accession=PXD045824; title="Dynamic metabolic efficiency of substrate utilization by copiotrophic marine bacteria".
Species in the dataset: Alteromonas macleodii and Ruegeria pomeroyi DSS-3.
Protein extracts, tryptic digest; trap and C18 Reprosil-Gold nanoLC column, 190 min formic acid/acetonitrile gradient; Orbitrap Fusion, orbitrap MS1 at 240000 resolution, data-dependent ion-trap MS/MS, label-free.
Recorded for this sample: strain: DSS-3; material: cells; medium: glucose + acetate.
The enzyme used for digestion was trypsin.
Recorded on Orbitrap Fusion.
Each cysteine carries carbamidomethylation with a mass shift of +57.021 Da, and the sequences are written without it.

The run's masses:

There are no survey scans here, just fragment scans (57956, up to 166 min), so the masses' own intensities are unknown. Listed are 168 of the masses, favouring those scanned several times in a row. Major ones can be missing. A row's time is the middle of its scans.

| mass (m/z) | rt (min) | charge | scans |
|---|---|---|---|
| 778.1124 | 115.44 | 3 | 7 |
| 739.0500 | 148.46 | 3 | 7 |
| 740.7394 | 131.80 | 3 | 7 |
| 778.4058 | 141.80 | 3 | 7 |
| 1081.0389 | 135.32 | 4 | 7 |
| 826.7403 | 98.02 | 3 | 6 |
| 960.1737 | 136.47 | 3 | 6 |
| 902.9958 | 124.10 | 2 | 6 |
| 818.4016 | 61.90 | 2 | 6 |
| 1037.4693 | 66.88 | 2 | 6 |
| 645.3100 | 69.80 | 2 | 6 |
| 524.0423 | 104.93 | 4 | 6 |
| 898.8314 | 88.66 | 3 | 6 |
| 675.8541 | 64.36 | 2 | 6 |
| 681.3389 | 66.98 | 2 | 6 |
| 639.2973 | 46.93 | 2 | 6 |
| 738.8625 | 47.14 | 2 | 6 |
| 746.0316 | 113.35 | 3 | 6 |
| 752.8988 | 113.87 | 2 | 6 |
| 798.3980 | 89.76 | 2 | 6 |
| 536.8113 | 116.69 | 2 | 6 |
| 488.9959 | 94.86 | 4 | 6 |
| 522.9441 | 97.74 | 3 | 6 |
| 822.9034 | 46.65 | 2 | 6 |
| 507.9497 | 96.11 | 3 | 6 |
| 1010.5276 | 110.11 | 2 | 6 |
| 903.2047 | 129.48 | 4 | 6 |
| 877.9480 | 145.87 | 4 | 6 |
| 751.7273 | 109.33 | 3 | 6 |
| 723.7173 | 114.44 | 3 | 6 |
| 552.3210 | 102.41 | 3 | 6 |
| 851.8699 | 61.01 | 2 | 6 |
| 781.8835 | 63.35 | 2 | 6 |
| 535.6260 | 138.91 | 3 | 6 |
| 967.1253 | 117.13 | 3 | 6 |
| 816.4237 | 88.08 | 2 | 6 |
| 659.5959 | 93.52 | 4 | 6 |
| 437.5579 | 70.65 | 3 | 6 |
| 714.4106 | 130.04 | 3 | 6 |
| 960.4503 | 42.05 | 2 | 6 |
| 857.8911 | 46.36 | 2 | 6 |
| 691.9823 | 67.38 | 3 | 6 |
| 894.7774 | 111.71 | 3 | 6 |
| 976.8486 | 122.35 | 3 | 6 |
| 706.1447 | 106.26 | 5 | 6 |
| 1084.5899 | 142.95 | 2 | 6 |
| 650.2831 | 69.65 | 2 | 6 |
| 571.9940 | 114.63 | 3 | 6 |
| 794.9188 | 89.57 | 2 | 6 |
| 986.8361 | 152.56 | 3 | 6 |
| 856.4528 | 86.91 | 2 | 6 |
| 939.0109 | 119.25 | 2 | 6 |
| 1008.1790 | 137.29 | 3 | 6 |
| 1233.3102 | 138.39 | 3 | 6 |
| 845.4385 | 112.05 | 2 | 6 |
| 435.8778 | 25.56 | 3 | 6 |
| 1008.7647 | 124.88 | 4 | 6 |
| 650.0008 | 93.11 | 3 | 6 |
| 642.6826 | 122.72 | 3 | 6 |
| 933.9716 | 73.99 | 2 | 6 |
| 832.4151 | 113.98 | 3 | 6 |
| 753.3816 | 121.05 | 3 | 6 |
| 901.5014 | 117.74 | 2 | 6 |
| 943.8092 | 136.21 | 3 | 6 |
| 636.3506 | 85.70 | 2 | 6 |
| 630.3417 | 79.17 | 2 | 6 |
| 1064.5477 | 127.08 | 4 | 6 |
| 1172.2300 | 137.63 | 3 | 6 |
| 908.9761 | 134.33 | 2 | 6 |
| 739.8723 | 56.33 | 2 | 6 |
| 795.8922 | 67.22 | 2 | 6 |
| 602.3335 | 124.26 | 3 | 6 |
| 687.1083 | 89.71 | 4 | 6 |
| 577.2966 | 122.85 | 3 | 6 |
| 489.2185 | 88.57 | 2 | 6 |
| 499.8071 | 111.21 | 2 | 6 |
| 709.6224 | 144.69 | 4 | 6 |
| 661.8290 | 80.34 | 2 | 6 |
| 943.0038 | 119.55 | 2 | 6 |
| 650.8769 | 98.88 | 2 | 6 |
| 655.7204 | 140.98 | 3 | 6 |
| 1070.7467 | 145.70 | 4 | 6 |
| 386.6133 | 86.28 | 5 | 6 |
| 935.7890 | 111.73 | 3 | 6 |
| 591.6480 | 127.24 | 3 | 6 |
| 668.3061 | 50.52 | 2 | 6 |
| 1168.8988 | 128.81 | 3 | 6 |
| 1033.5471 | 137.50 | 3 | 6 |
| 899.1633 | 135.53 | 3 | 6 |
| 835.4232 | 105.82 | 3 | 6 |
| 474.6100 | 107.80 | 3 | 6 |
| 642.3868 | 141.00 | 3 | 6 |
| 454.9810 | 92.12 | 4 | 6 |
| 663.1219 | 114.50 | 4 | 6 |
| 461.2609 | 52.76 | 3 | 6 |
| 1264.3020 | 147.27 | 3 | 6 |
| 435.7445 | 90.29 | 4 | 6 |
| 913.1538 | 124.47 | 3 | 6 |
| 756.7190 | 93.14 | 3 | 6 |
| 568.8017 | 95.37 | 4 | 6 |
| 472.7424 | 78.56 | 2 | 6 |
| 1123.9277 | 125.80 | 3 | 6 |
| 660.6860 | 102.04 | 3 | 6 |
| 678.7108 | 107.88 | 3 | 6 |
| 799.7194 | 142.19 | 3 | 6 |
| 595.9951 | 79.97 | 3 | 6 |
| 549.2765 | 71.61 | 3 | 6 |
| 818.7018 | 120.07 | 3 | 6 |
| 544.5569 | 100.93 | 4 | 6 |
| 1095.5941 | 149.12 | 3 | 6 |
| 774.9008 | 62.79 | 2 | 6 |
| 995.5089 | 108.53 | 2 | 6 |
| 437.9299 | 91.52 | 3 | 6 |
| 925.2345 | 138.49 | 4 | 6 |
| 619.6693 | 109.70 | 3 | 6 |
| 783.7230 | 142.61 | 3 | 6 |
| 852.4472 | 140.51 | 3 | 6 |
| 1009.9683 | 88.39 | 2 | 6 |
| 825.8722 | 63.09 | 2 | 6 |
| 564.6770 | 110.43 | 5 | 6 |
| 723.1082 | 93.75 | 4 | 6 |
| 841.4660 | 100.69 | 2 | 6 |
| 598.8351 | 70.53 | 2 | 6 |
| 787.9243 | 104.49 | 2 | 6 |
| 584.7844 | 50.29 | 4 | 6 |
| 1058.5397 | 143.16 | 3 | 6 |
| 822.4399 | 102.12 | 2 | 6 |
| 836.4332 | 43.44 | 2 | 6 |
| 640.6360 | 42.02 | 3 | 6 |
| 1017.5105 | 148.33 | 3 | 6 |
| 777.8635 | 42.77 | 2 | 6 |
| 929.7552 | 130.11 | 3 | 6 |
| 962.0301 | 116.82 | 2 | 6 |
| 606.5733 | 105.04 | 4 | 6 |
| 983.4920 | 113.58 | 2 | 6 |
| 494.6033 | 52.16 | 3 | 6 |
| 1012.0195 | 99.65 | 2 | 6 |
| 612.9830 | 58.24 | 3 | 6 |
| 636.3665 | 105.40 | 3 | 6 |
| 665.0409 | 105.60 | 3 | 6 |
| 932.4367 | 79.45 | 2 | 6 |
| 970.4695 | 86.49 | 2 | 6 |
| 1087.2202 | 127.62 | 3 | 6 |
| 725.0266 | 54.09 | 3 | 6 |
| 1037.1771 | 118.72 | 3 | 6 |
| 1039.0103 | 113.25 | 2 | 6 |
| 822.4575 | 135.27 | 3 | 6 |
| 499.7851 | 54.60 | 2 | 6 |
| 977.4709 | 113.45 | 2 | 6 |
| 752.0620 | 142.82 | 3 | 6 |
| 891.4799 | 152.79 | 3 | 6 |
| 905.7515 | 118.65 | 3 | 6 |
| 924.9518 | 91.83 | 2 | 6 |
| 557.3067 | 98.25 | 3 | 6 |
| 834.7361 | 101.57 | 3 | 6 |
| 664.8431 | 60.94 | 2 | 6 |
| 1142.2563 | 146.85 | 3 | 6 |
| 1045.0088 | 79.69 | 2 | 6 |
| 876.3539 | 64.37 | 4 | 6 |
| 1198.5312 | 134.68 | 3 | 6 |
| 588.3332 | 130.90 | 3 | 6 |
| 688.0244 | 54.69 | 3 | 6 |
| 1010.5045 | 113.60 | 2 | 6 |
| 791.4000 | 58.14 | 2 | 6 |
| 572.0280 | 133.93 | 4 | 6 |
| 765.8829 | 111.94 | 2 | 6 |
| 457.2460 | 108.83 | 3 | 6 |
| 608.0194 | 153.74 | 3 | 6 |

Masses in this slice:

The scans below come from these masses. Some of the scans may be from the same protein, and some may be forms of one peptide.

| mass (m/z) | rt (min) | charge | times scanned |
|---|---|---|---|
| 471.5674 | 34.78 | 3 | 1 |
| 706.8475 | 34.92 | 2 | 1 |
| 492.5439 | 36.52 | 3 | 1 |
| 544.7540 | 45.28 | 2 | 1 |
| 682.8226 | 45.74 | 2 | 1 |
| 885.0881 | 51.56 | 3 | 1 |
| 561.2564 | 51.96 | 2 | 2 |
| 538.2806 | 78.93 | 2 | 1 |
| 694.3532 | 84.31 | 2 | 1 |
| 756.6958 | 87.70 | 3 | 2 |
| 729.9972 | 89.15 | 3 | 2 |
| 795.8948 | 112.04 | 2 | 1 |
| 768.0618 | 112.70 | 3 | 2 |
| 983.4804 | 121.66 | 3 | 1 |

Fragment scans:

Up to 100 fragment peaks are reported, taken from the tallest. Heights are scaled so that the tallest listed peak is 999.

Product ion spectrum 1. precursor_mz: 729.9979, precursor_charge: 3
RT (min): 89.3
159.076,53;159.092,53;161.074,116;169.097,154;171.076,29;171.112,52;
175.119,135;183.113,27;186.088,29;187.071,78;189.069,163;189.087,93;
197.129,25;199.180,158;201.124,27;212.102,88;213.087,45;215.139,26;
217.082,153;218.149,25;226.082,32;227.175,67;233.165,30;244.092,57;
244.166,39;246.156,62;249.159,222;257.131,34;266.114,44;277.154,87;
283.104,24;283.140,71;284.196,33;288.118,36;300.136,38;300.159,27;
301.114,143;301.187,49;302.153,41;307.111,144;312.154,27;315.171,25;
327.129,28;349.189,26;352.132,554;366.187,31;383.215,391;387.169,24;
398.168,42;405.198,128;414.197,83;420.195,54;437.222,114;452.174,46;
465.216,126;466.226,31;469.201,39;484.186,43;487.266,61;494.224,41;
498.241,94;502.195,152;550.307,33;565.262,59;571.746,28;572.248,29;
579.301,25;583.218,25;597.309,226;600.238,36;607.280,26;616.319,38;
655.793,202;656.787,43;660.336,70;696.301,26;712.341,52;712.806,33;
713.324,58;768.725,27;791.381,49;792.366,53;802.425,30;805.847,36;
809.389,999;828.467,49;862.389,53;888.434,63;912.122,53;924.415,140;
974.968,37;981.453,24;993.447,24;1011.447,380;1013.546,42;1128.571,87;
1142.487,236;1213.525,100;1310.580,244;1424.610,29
Suggested sequence: GMYILGENPAMSDPDVDHAR
Estimated confidence: 0.99
Alternatives: nothing close
Protein: Formate dehydrogenase, alpha subunit (SPO0834, Q5LV68)
Peak assignments: 159.076 internal-GE-CO | 161.074 a2 | 169.097 internal-PA | 171.112 internal-LG | 175.119 y1 | 187.071 internal-GE | 189.069 b2 | 199.180 internal-IL-CO | 212.102 internal-NP | 213.087 internal-DP | 226.082 internal-EN-H2O | 227.175 internal-IL | 244.092 internal-EN | 246.156 y2 | 249.159 internal-YI-CO | 277.154 internal-YI | 283.104 internal-GEN-H2O | 283.140 internal-NPA | 284.196 internal-ILG | 300.136 internal-PAM | 301.114 internal-GEN | 312.154 internal-PDV | 352.132 b3 | 366.187 y3-NH3 | 383.215 y3 | 387.169 internal-PAMS | 398.168 internal-GENP | 405.198 y7++ | 414.197 internal-LGEN | 437.222 a4 | 465.216 b4 | 498.241 y4 | 502.195 internal-PAMSD | 571.746 y10++ | 572.248 y10++ M+1 | 579.301 y5-H2O | 597.309 y5 | 655.793 y12++ | 712.341 y6 | 791.381 y7-H2O | 792.366 y7-NH3 | 805.847 y15++ | 809.389 y7 | 862.389 y16++ | 924.415 y8 | 1011.447 y9 | 1142.487 y10 | 1213.525 y11 | 1310.580 y12 | 1424.610 y13

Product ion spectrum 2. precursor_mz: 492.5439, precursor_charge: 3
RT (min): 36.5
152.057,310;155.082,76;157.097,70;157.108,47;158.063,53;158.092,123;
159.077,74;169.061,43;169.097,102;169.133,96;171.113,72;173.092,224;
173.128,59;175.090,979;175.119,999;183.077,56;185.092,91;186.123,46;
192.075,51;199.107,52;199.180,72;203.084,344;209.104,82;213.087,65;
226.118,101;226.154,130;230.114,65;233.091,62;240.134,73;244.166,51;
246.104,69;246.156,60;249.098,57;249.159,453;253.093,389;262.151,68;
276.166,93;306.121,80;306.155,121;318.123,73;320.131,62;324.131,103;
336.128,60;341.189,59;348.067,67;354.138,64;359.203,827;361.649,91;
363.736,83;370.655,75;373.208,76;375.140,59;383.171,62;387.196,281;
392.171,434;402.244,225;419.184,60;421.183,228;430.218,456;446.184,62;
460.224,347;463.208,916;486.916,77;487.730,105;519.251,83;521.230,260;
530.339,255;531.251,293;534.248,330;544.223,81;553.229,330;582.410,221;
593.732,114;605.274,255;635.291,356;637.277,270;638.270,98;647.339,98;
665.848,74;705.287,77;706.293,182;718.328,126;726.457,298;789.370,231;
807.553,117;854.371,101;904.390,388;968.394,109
Suggested sequence: MAPAHDAM(ox)TAAGCR
Estimated confidence: 0.99
Alternatives: nothing close
Protein: Aminomethyl transferase family protein (SPO0564, Q5LVY1)
Peak assignments: 157.108 y1-H2O | 158.092 y1-NH3 | 175.090 a2 | 175.119 y1 | 203.084 b2 | 240.134 internal-APA | 306.155 internal-PAH | 318.123 y2-NH3 | 324.131 internal-AHD | 375.140 y3-NH3 | 392.171 y3 | 421.183 internal-PAHD | 446.184 y4-NH3 | 463.208 y4 | 521.230 y10-CH4SO++ | 534.248 y5 | 544.223 y10-H2O++ | 553.229 y10++ | 605.274 y12-CH4SO++ | 635.291 y6 | 637.277 y12++ | 718.328 y7-CH4SO | 789.370 y8-CH4SO | 904.390 y9-CH4SO | 968.394 y9
Likely co-fragmented peptide: KRVVVPKPGAGKPSAGGSSPAGDPSR/5 at m/z 492.68, with 262.151 y2 | 359.203 y3 | 531.251 y5 | 582.410 b5 | 807.553 b7

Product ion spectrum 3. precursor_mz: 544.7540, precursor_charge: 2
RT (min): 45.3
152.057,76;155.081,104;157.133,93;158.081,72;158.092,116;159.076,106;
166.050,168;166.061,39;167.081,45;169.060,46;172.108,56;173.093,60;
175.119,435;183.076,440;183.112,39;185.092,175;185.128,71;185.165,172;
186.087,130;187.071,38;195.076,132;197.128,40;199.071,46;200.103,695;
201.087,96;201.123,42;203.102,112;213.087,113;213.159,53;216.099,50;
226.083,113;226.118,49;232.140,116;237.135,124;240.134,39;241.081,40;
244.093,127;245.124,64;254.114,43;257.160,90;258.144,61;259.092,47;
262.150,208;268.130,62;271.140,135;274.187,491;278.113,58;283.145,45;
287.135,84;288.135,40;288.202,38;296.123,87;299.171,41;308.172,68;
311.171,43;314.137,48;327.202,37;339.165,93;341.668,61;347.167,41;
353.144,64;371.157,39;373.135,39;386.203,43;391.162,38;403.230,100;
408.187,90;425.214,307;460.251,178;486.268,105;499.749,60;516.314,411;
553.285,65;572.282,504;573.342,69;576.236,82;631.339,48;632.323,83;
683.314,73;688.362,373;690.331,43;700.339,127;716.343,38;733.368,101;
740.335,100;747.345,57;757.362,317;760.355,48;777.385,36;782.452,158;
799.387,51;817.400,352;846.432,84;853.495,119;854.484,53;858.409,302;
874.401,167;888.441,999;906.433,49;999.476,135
Suggested sequence: ETTGQFYSR
Estimated confidence: 0.99
Alternatives: nothing close
Protein: Aminomethyl transferase family protein (SPO0564, Q5LVY1)
Peak assignments: 158.092 y1-NH3 | 175.119 y1 | 203.102 a2 | 213.087 b2-H2O | 245.124 y2-NH3 | 262.150 y2 | 287.135 internal-TGQ | 314.137 b3-H2O | 341.668 y5-H2O++ | 371.157 b4-H2O | 408.187 y3-NH3 | 425.214 y3 | 572.282 y4 | 683.314 y5-NH3 | 700.339 y5 | 740.335 y6-NH3 | 757.362 y6 | 858.409 y7
Likely co-fragmented peptide: AQAEGDIEVR/2 at m/z 544.27, with 200.103 b2 | 271.140 b3 | 274.187 y2 | 403.230 y3 | 516.314 y4 | 631.339 y5 | 688.362 y6 | 817.400 y7 | 888.441 y8

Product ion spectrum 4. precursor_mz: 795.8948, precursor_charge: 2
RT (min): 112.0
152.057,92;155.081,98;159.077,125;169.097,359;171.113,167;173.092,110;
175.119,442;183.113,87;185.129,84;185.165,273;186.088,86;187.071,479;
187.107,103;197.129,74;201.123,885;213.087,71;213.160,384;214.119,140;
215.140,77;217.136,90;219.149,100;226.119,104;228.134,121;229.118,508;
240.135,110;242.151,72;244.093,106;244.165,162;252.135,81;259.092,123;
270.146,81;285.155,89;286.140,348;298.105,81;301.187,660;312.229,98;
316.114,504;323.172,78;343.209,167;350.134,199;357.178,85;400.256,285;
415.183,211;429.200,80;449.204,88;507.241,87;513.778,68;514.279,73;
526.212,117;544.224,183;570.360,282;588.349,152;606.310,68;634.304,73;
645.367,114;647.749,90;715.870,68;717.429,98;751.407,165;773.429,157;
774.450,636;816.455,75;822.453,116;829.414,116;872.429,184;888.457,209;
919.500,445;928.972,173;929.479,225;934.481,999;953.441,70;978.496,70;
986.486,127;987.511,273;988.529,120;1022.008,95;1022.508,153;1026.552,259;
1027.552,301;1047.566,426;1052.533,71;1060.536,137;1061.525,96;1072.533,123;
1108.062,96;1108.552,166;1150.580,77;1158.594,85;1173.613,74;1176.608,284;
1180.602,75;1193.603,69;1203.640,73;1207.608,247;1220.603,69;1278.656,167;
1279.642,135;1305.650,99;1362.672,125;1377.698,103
Suggested sequence: DLGEEICGFGLVGPK
Estimated confidence: 0.99
Alternatives: nothing close
Protein: Aminomethyl transferase family protein (SPO0564, Q5LVY1)
Peak assignments: 201.123 a2 | 229.118 b2 | 244.165 y2 | 286.140 b3 | 298.105 internal-GEE-H2O | 301.187 y3 | 316.114 internal-GEE | 400.256 y4 | 415.183 b4 | 429.200 internal-LGEE | 526.212 b5-H2O | 544.224 b5 | 570.360 y6 | 717.429 y7 | 774.450 y8 | 934.481 y9 | 1047.566 y10 | 1158.594 y11-H2O | 1176.608 y11 | 1305.650 y12 | 1362.672 y13

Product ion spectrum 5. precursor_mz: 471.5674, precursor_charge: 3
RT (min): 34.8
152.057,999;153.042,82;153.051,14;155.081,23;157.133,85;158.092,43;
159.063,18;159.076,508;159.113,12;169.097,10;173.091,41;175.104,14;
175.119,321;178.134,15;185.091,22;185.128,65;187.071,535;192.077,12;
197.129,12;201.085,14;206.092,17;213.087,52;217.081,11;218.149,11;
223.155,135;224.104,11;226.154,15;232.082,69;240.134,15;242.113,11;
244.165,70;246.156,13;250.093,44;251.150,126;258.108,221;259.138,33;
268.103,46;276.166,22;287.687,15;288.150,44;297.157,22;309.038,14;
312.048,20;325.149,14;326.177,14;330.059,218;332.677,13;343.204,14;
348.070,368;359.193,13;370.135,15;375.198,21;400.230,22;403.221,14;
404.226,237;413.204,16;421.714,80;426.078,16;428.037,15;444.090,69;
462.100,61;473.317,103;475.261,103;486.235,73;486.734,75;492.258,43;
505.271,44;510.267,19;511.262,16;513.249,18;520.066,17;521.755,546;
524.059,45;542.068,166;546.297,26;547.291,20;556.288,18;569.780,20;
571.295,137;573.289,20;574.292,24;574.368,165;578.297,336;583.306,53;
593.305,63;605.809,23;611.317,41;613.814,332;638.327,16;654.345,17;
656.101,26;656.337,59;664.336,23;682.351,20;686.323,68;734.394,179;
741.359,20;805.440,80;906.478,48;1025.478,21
Suggested sequence: DAAIAERDGNGPAR
Estimated confidence: 0.99
Alternatives: nothing close
Protein: Aminomethyl transferase family protein (SPO0564, Q5LVY1)
Peak assignments: 155.081 internal-GP | 157.133 internal-AI-CO | 158.092 y1-NH3 | 159.076 a2 | 169.097 internal-PA | 173.091 internal-AE-CO | 175.119 y1 | 185.128 internal-AI | 187.071 b2 | 201.085 internal-AE | 246.156 y2 | 258.108 b3 | 400.230 y4 | 413.204 y8-NH3++ | 421.714 y8++ | 486.235 y9++ | 486.734 y9++ M+1 | 521.755 y10++ | 569.780 y11-NH3++ | 571.295 y6 | 578.297 y11++ | 613.814 y12++ | 686.323 y7 | 1025.478 y10-NH3

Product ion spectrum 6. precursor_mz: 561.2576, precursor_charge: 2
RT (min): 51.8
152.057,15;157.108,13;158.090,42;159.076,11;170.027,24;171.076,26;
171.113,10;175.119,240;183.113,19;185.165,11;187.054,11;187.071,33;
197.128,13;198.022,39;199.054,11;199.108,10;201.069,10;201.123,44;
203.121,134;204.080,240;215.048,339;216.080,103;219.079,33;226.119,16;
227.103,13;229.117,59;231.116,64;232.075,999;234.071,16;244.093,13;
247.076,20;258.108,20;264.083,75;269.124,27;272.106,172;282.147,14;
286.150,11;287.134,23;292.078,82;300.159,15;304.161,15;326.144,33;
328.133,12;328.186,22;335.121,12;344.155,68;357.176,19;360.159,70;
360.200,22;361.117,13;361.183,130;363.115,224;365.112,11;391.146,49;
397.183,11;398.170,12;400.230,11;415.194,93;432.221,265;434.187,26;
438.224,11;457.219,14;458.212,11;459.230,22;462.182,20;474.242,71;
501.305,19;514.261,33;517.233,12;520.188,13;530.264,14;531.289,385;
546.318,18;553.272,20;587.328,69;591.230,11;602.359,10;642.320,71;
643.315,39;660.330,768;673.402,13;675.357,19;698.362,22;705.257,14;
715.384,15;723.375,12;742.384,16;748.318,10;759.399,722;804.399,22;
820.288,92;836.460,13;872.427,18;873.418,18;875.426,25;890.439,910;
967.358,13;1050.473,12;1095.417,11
Suggested sequence: ACMVEVAGER
Estimated confidence: 0.99
Alternatives: nothing close
Protein: Formate dehydrogenase, alpha subunit (SPO0834, Q5LV68)
Peak assignments: 157.108 y1-H2O | 158.090 y1-NH3 | 159.076 internal-GE-CO | 171.113 internal-VA | 175.119 y1 | 187.071 internal-GE | 201.123 internal-VE-CO | 203.121 internal-MV-CO | 204.080 a2 | 229.117 internal-VE | 231.116 internal-MV | 232.075 b2 | 258.108 internal-AGE | 264.083 internal-CM-CO | 286.150 y2-H2O | 287.134 y2-NH3 | 292.078 internal-CM | 304.161 y2 | 328.186 internal-VEV | 335.121 a3 | 344.155 y3-NH3 | 357.176 internal-EVAG | 360.159 internal-MVE | 361.183 y3 | 363.115 b3 | 391.146 internal-CMV | 415.194 y4-NH3 | 432.221 y4 | 434.187 a4 | 459.230 internal-MVEV | 462.182 b4 | 514.261 y5-NH3 | 520.188 internal-CMVE | 531.289 y5 | 591.230 b5 | 642.320 y6-H2O | 660.330 y6 | 759.399 y7 | 872.427 y8-H2O | 873.418 y8-NH3 | 890.439 y8 | 1050.473 y9

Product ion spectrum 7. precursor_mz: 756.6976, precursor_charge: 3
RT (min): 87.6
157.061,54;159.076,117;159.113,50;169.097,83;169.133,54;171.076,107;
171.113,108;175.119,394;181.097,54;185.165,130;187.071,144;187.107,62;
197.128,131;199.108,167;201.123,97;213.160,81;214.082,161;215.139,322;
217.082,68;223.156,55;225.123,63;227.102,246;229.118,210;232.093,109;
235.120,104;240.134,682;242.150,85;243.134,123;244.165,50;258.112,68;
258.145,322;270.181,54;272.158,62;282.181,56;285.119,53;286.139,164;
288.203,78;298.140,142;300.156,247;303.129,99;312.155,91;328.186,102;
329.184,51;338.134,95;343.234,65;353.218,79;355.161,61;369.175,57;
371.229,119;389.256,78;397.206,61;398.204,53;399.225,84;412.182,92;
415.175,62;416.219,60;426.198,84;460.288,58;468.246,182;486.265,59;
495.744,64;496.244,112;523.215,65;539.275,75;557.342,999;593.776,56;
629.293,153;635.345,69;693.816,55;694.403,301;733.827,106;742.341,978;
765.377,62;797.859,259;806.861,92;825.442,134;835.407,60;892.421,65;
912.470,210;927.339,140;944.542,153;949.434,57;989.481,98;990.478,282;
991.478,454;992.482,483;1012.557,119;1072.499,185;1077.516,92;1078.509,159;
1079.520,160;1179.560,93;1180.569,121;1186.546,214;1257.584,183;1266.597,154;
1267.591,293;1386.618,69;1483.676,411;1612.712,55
Suggested sequence: ASVLDAVEPEANCSMHPATLR
Estimated confidence: 0.99
Alternatives: nothing close
Protein: Formate dehydrogenase, alpha subunit (SPO0834, Q5LV68)
Peak assignments: 159.076 b2 | 159.113 internal-SV-CO | 169.097 internal-PA | 171.113 internal-AV | 175.119 y1 | 185.165 internal-VL-CO | 187.071 internal-DA | 187.107 internal-SV | 197.128 internal-TL-H2O | 199.108 internal-EP-CO | 201.123 internal-LD-CO | 213.160 internal-VL | 215.139 internal-TL | 227.102 internal-EP | 229.118 internal-LD | 235.120 internal-HP | 240.134 b3-H2O | 258.145 b3 | 286.139 internal-DAV | 288.203 y2 | 298.140 internal-PEA | 300.156 internal-LDA | 328.186 internal-VLD | 343.234 a4 | 353.218 b4-H2O | 371.229 b4 | 389.256 y3 | 397.206 internal-AVEP | 399.225 internal-VLDA | 412.182 internal-PEAN | 460.288 y4 | 468.246 b5-H2O | 539.275 b6-H2O | 557.342 y5 | 593.776 y10++ | 629.293 y11++ | 693.816 y12++ | 694.403 y6 | 733.827 y13-NH3++ | 742.341 y13++ | 797.859 y14-H2O++ | 806.861 y14++ | 825.442 y7 | 912.470 y8 | 949.434 y17++ | 1072.499 y9 | 1179.560 b12-NH3 | 1180.569 b12-NH3 M+1 | 1186.546 y10 | 1257.584 y11 | 1386.618 y12 | 1483.676 y13 | 1612.712 y14

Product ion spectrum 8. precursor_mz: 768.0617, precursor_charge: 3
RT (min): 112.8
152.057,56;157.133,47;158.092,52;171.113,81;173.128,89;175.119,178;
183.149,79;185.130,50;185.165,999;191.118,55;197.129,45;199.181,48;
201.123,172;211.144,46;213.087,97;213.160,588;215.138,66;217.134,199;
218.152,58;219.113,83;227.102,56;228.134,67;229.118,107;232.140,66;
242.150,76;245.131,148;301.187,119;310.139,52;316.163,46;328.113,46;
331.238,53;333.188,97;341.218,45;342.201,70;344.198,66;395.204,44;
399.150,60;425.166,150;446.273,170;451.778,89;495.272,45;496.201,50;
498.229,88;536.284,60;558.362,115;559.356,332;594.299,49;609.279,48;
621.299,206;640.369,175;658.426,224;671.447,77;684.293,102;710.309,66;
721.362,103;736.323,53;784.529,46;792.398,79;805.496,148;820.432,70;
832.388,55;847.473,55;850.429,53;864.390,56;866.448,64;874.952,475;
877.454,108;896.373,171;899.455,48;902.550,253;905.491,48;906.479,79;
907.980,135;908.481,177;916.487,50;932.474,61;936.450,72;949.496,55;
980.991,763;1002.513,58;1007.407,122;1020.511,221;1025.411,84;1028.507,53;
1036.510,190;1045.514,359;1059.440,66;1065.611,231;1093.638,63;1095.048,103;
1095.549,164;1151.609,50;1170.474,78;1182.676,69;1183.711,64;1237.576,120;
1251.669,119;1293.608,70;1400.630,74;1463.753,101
Suggested sequence: IVEPDERPDADYPFVLITGR
Estimated confidence: 0.99
Alternatives: nothing close
Protein: Formate dehydrogenase, alpha subunit (SPO0834, Q5LV68)
Peak assignments: 158.092 y1-NH3 | 175.119 y1 | 185.165 a2 | 197.129 internal-IT-H2O | 201.123 internal-VE-CO | 213.087 internal-PD | 213.160 b2 | 215.138 internal-IT | 217.134 internal-PF-CO | 227.102 internal-EP | 229.118 internal-VE | 232.140 y2 | 245.131 internal-PF | 316.163 y3-NH3 | 333.188 y3 | 342.201 b3 | 344.198 internal-PFV | 399.150 internal-PDAD | 446.273 y4 | 451.778 y8++ | 498.229 internal-PDER | 559.356 y5 | 658.426 y6 | 710.309 internal-PDERPD | 805.496 y7 | 866.448 y15-NH3++ | 874.952 y15++ | 902.550 y8 | 932.474 y16++ | 980.991 y17++ | 1036.510 y18-H2O++ | 1045.514 y18++ | 1065.611 y9 | 1095.048 y19++ | 1095.549 y19++ M+1 | 1237.576 b11 | 1251.669 y11 | 1400.630 b12 | 1463.753 y13
Likely co-fragmented peptide: VDAAQHVALDPPDDALLGAVLAK/3 at m/z 767.08, with 558.362 y6 | 671.447 y7 | 721.362 b7 | 784.529 y8 | 792.398 b8 | 1020.511 b10 | 1182.676 y12

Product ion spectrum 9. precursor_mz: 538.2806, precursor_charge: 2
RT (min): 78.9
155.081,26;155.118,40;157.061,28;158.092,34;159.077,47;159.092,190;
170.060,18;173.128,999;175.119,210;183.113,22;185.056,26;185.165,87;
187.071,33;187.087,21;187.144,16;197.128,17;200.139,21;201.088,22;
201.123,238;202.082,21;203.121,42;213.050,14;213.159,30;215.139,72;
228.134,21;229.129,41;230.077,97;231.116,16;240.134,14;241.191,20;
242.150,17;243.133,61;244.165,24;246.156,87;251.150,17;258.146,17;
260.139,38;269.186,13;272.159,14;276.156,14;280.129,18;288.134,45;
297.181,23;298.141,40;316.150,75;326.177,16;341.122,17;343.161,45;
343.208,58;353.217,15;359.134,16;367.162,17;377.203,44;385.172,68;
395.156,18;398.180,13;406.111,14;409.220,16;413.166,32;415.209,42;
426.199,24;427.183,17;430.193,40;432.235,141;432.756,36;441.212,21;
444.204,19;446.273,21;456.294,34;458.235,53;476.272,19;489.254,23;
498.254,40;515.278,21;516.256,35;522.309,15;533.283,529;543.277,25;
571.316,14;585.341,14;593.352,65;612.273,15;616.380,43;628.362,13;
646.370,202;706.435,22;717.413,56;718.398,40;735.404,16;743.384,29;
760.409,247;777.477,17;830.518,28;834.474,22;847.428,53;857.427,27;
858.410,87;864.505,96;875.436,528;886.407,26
Suggested sequence: SLDNITWAR
Estimated confidence: 0.99
Alternatives: nothing close
Protein: Formate dehydrogenase, alpha subunit (SPO0834, Q5LV68)
Peak assignments: 158.092 y1-NH3 | 159.092 Imm-W | 173.128 a2 | 175.119 y1 | 183.113 b2-H2O | 187.144 internal-IT-CO | 197.128 internal-IT-H2O | 200.139 internal-NI-CO | 201.123 b2 | 202.082 internal-DN-CO | 215.139 internal-IT | 228.134 internal-NI | 229.129 y2-NH3 | 230.077 internal-DN | 246.156 y2 | 260.139 internal-TW-CO | 288.134 internal-TW | 298.141 b3-H2O | 316.150 b3 | 343.161 internal-LDN | 413.166 b4-NH3 | 415.209 y3-NH3 | 430.193 b4 | 432.235 y3 | 515.278 y4-H2O | 516.256 y4-NH3 | 533.283 y4 | 543.277 b5 | 628.362 y5-H2O | 646.370 y5 | 743.384 y6-NH3 | 760.409 y6 | 857.427 y7-H2O | 858.410 y7-NH3 | 875.436 y7

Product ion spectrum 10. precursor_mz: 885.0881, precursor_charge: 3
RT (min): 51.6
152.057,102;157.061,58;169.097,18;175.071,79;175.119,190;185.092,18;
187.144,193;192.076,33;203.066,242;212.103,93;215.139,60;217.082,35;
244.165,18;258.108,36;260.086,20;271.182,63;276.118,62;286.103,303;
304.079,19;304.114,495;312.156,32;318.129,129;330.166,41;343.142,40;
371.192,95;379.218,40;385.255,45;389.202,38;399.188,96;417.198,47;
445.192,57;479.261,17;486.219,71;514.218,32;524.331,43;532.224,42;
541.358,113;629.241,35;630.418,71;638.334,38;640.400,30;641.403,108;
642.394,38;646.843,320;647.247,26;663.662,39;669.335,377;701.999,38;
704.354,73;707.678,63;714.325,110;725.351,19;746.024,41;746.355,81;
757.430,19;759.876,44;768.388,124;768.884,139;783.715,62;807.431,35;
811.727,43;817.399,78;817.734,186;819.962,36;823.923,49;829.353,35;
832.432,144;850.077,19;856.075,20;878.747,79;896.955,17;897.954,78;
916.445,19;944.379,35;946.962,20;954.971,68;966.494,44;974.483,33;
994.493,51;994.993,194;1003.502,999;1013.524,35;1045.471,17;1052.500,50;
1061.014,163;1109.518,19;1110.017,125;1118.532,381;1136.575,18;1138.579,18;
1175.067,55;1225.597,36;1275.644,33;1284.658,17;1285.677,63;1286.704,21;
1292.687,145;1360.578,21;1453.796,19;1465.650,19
Suggested sequence: unidentified
Seems to contain ions of: SDTIDDPNMKQDGGGHQVSEPLRR/3 at m/z 884.75, with 175.119 y1 | 203.066 b2 | 304.114 b3 | 417.198 b4 | 532.224 b5 | 541.358 y4 | 647.247 b6 | 757.430 y6 | 1292.687 y12

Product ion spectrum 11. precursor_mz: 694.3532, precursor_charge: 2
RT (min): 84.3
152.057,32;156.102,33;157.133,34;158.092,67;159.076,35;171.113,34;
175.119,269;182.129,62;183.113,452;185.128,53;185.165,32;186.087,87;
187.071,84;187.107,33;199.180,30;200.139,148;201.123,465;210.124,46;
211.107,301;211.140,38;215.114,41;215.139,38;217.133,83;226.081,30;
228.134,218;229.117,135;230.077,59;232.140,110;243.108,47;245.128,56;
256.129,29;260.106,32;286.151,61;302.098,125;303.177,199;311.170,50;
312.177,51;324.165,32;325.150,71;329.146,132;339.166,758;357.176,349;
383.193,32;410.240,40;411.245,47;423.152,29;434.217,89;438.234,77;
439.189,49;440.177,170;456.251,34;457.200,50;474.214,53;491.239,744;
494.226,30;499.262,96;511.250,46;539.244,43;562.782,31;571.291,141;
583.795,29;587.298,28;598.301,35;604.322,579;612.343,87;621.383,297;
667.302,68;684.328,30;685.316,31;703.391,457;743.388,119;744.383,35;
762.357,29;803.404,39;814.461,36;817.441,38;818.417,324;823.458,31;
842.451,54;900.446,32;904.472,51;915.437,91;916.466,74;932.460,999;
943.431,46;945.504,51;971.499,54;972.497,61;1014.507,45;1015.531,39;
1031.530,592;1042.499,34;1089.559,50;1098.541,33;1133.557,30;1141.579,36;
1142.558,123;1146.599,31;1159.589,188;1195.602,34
Suggested sequence: EVQVNDVIGMAGR
Estimated confidence: 0.99
Alternatives: nothing close
Protein: Formate dehydrogenase, alpha subunit (SPO0834, Q5LV68)
Peak assignments: 158.092 y1-NH3 | 171.113 internal-IG | 175.119 y1 | 200.139 internal-VQ-CO | 201.123 a2 | 211.107 b2-H2O | 215.114 y2-NH3 | 228.134 internal-VQ | 229.117 b2 | 230.077 internal-ND | 232.140 y2 | 260.106 internal-GMA | 286.151 y3-NH3 | 303.177 y3 | 329.146 internal-VND | 339.166 b3-H2O | 357.176 b3 | 434.217 y4 | 438.234 b4-H2O | 457.200 internal-QVND | 474.214 y5-NH3 | 491.239 y5 | 571.291 y11-H2O++ | 587.298 y6-NH3 | 604.322 y6 | 667.302 b6-H2O | 685.316 b6 | 703.391 y7 | 818.417 y8 | 915.437 y9-NH3 | 932.460 y9 | 1014.507 y10-NH3 | 1031.530 y10 | 1141.579 y11-H2O | 1142.558 y11-NH3 | 1159.589 y11

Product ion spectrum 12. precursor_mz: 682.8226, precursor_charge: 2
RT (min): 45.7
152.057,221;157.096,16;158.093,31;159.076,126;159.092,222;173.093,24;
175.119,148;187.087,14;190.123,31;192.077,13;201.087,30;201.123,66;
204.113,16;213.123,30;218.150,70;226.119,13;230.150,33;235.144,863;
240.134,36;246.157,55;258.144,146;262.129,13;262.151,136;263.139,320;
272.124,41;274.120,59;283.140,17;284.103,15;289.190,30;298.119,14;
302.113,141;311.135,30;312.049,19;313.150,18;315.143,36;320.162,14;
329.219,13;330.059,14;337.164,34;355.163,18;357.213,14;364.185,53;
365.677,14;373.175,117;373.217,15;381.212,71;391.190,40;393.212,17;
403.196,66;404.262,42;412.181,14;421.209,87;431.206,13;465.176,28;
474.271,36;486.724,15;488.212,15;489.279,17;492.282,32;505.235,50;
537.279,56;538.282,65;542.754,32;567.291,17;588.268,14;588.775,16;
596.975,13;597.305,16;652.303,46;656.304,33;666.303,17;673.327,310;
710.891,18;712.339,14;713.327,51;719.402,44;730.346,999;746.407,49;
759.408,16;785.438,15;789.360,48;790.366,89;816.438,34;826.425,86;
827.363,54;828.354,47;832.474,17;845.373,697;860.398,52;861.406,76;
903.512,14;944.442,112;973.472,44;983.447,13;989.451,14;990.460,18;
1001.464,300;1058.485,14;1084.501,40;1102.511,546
Suggested sequence: YVTGVDGPANESR
Estimated confidence: 0.99
Alternatives: nothing close
Protein: Formate dehydrogenase, alpha subunit (SPO0834, Q5LV68)
Peak assignments: 157.096 internal-GV | 158.093 y1-NH3 | 159.076 internal-TG | 175.119 y1 | 201.123 internal-VT | 226.119 internal-GPA | 235.144 a2 | 240.134 internal-VTG-H2O | 258.144 internal-VTG | 262.151 y2 | 263.139 b2 | 272.124 internal-GVD | 283.140 internal-PAN | 337.164 y6++ | 357.213 internal-VTGV | 364.185 b3 | 365.677 y7++ | 391.190 y3 | 393.212 a4 | 403.196 b4-H2O | 412.181 internal-PANE | 421.209 b4 | 488.212 y4-NH3 | 505.235 y4 | 542.754 y11-H2O++ | 656.304 y6-NH3 | 673.327 y6 | 712.339 y7-H2O | 713.327 y7-NH3 | 730.346 y7 | 827.363 y8-H2O | 828.354 y8-NH3 | 845.373 y8 | 944.442 y9 | 983.447 y10-H2O | 1001.464 y10 | 1084.501 y11-H2O | 1102.511 y11

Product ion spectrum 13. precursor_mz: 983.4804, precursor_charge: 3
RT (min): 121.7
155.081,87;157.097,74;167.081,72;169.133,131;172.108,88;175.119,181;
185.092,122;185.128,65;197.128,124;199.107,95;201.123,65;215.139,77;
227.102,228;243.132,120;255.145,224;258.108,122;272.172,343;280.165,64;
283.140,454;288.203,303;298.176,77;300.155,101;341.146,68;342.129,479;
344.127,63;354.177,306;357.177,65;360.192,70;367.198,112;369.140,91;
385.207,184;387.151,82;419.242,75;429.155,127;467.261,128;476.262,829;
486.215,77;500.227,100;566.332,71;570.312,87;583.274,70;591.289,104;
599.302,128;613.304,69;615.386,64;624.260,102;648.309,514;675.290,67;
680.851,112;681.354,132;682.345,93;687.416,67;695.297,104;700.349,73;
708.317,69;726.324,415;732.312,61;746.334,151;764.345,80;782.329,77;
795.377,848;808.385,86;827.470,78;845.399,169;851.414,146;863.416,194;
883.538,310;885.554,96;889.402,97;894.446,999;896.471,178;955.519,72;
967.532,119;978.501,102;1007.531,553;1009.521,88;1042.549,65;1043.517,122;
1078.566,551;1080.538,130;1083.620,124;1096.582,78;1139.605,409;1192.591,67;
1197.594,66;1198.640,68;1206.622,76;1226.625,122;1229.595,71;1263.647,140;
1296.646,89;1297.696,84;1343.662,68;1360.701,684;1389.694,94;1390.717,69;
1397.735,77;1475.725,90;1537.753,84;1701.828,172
Suggested sequence: LEGEAVTYPSLSPEDPGQAIVFGDGFPR
Estimated confidence: 0.99
Alternatives: nothing close
Protein: Formate dehydrogenase, alpha subunit (SPO0834, Q5LV68)
Peak assignments: 155.081 internal-PG | 157.097 internal-PS-CO | 167.081 internal-PS-H2O | 175.119 y1 | 185.092 internal-PS | 185.128 internal-AI | 199.107 internal-PE-CO | 201.123 internal-VT | 215.139 a2 | 227.102 internal-PE | 243.132 b2 | 255.145 y2-NH3 | 258.108 internal-GEA | 272.172 y2 | 280.165 internal-PSL-H2O | 283.140 internal-PGQ | 298.176 internal-PSL | 300.155 b3 | 342.129 internal-PED | 354.177 internal-PGQA | 357.177 internal-GEAV | 385.207 internal-PSLS | 387.151 internal-EGEA | 419.242 y3 | 467.261 internal-PGQAI | 476.262 y4 | 566.332 internal-PGQAIV | 591.289 y5 | 599.302 b6 | 624.260 internal-PEDPGQ | 648.309 y6 | 680.851 y13++ | 681.354 y13++ M+1 | 682.345 b7-H2O | 700.349 b7 | 795.377 y7 | 845.399 b8-H2O | 851.414 y16++ | 863.416 b8 | 894.446 y8 | 1007.531 y9 | 1043.517 y20++ | 1078.566 y10 | 1206.622 y11 | 1229.595 b12-H2O | 1263.647 y12 | 1343.662 y13-NH3 | 1360.701 y13 | 1475.725 y14 | 1701.828 y16
Likely co-fragmented peptide: TATLSLNGQSYDLPVYSPSAGPDVIDIR/3 at m/z 983.83, with 288.203 y2 | 615.386 y5 | 955.519 y9 | 1042.549 y10 | 1139.605 y11 | 1389.694 y13

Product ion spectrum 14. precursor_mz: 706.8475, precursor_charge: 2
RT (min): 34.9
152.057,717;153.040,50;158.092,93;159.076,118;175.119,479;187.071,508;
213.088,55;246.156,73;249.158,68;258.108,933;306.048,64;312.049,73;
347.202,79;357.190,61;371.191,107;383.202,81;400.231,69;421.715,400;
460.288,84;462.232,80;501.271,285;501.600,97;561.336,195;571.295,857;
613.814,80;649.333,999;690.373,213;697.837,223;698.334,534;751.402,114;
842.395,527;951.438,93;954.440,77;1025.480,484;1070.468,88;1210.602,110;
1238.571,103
Same neutral mass as scan 5, at another charge and at about the same time. The peaks in common include scan 5's b2, b3, y1, y2, y4, y6, y8++ and y12++.
Suggested sequence: DAAIAERDGNGPAR
Estimated confidence: 0.99
Alternatives: nothing close
Protein: Aminomethyl transferase family protein (SPO0564, Q5LVY1)
Peak assignments: 158.092 y1-NH3 | 159.076 a2 | 175.119 y1 | 187.071 b2 | 246.156 y2 | 258.108 b3 | 357.190 internal-AER | 371.191 b4 | 383.202 y4-NH3 | 400.231 y4 | 421.715 y8++ | 571.295 y6 | 613.814 y12++ | 649.333 y13++ | 697.837 parent-H2O++ | 698.334 parent-NH3++ | 842.395 b8 | 954.440 y9-NH3 | 1025.480 y10-NH3 | 1238.571 b13

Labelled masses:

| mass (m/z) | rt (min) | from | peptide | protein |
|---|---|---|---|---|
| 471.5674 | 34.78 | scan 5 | DAAIAERDGNGPAR | Aminomethyl transferase family protein (Q5LVY1) |
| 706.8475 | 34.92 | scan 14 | DAAIAERDGNGPAR | Aminomethyl transferase family protein (Q5LVY1) |
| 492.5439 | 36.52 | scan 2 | MAPAHDAM(ox)TAAGCR | Aminomethyl transferase family protein (Q5LVY1) |
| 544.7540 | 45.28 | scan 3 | ETTGQFYSR | Aminomethyl transferase family protein (Q5LVY1) |
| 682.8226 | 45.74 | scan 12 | YVTGVDGPANESR | Formate dehydrogenase, alpha subunit (Q5LV68) |
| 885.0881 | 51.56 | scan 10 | no label | - |
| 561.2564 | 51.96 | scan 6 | ACMVEVAGER | Formate dehydrogenase, alpha subunit (Q5LV68) |
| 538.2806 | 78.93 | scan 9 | SLDNITWAR | Formate dehydrogenase, alpha subunit (Q5LV68) |
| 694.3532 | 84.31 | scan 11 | EVQVNDVIGMAGR | Formate dehydrogenase, alpha subunit (Q5LV68) |
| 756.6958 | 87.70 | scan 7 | ASVLDAVEPEANCSMHPATLR | Formate dehydrogenase, alpha subunit (Q5LV68) |
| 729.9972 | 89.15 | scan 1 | GMYILGENPAMSDPDVDHAR | Formate dehydrogenase, alpha subunit (Q5LV68) |
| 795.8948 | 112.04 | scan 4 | DLGEEICGFGLVGPK | Aminomethyl transferase family protein (Q5LVY1) |
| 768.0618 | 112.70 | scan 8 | IVEPDERPDADYPFVLITGR | Formate dehydrogenase, alpha subunit (Q5LV68) |
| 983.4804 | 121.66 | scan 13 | LEGEAVTYPSLSPEDPGQAIVFGDGFPR | Formate dehydrogenase, alpha subunit (Q5LV68) |

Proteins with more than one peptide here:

- Scans 1, 6, 7, 8, 9, 11, 12 and 13: 8 peptides of Formate dehydrogenase, alpha subunit (SPO0834, Q5LV68). These scans cover residues 57-66, 166-178, 257-269, 632-651, 746-782, 794-813 and 827-847 of its 925 residues.
- Scans 2, 3, 4, 5 and 14: 4 peptides of Aminomethyl transferase family protein (SPO0564, Q5LVY1). These scans cover residues 394-402, 421-434, 569-583 and 702-715 of its 802 residues.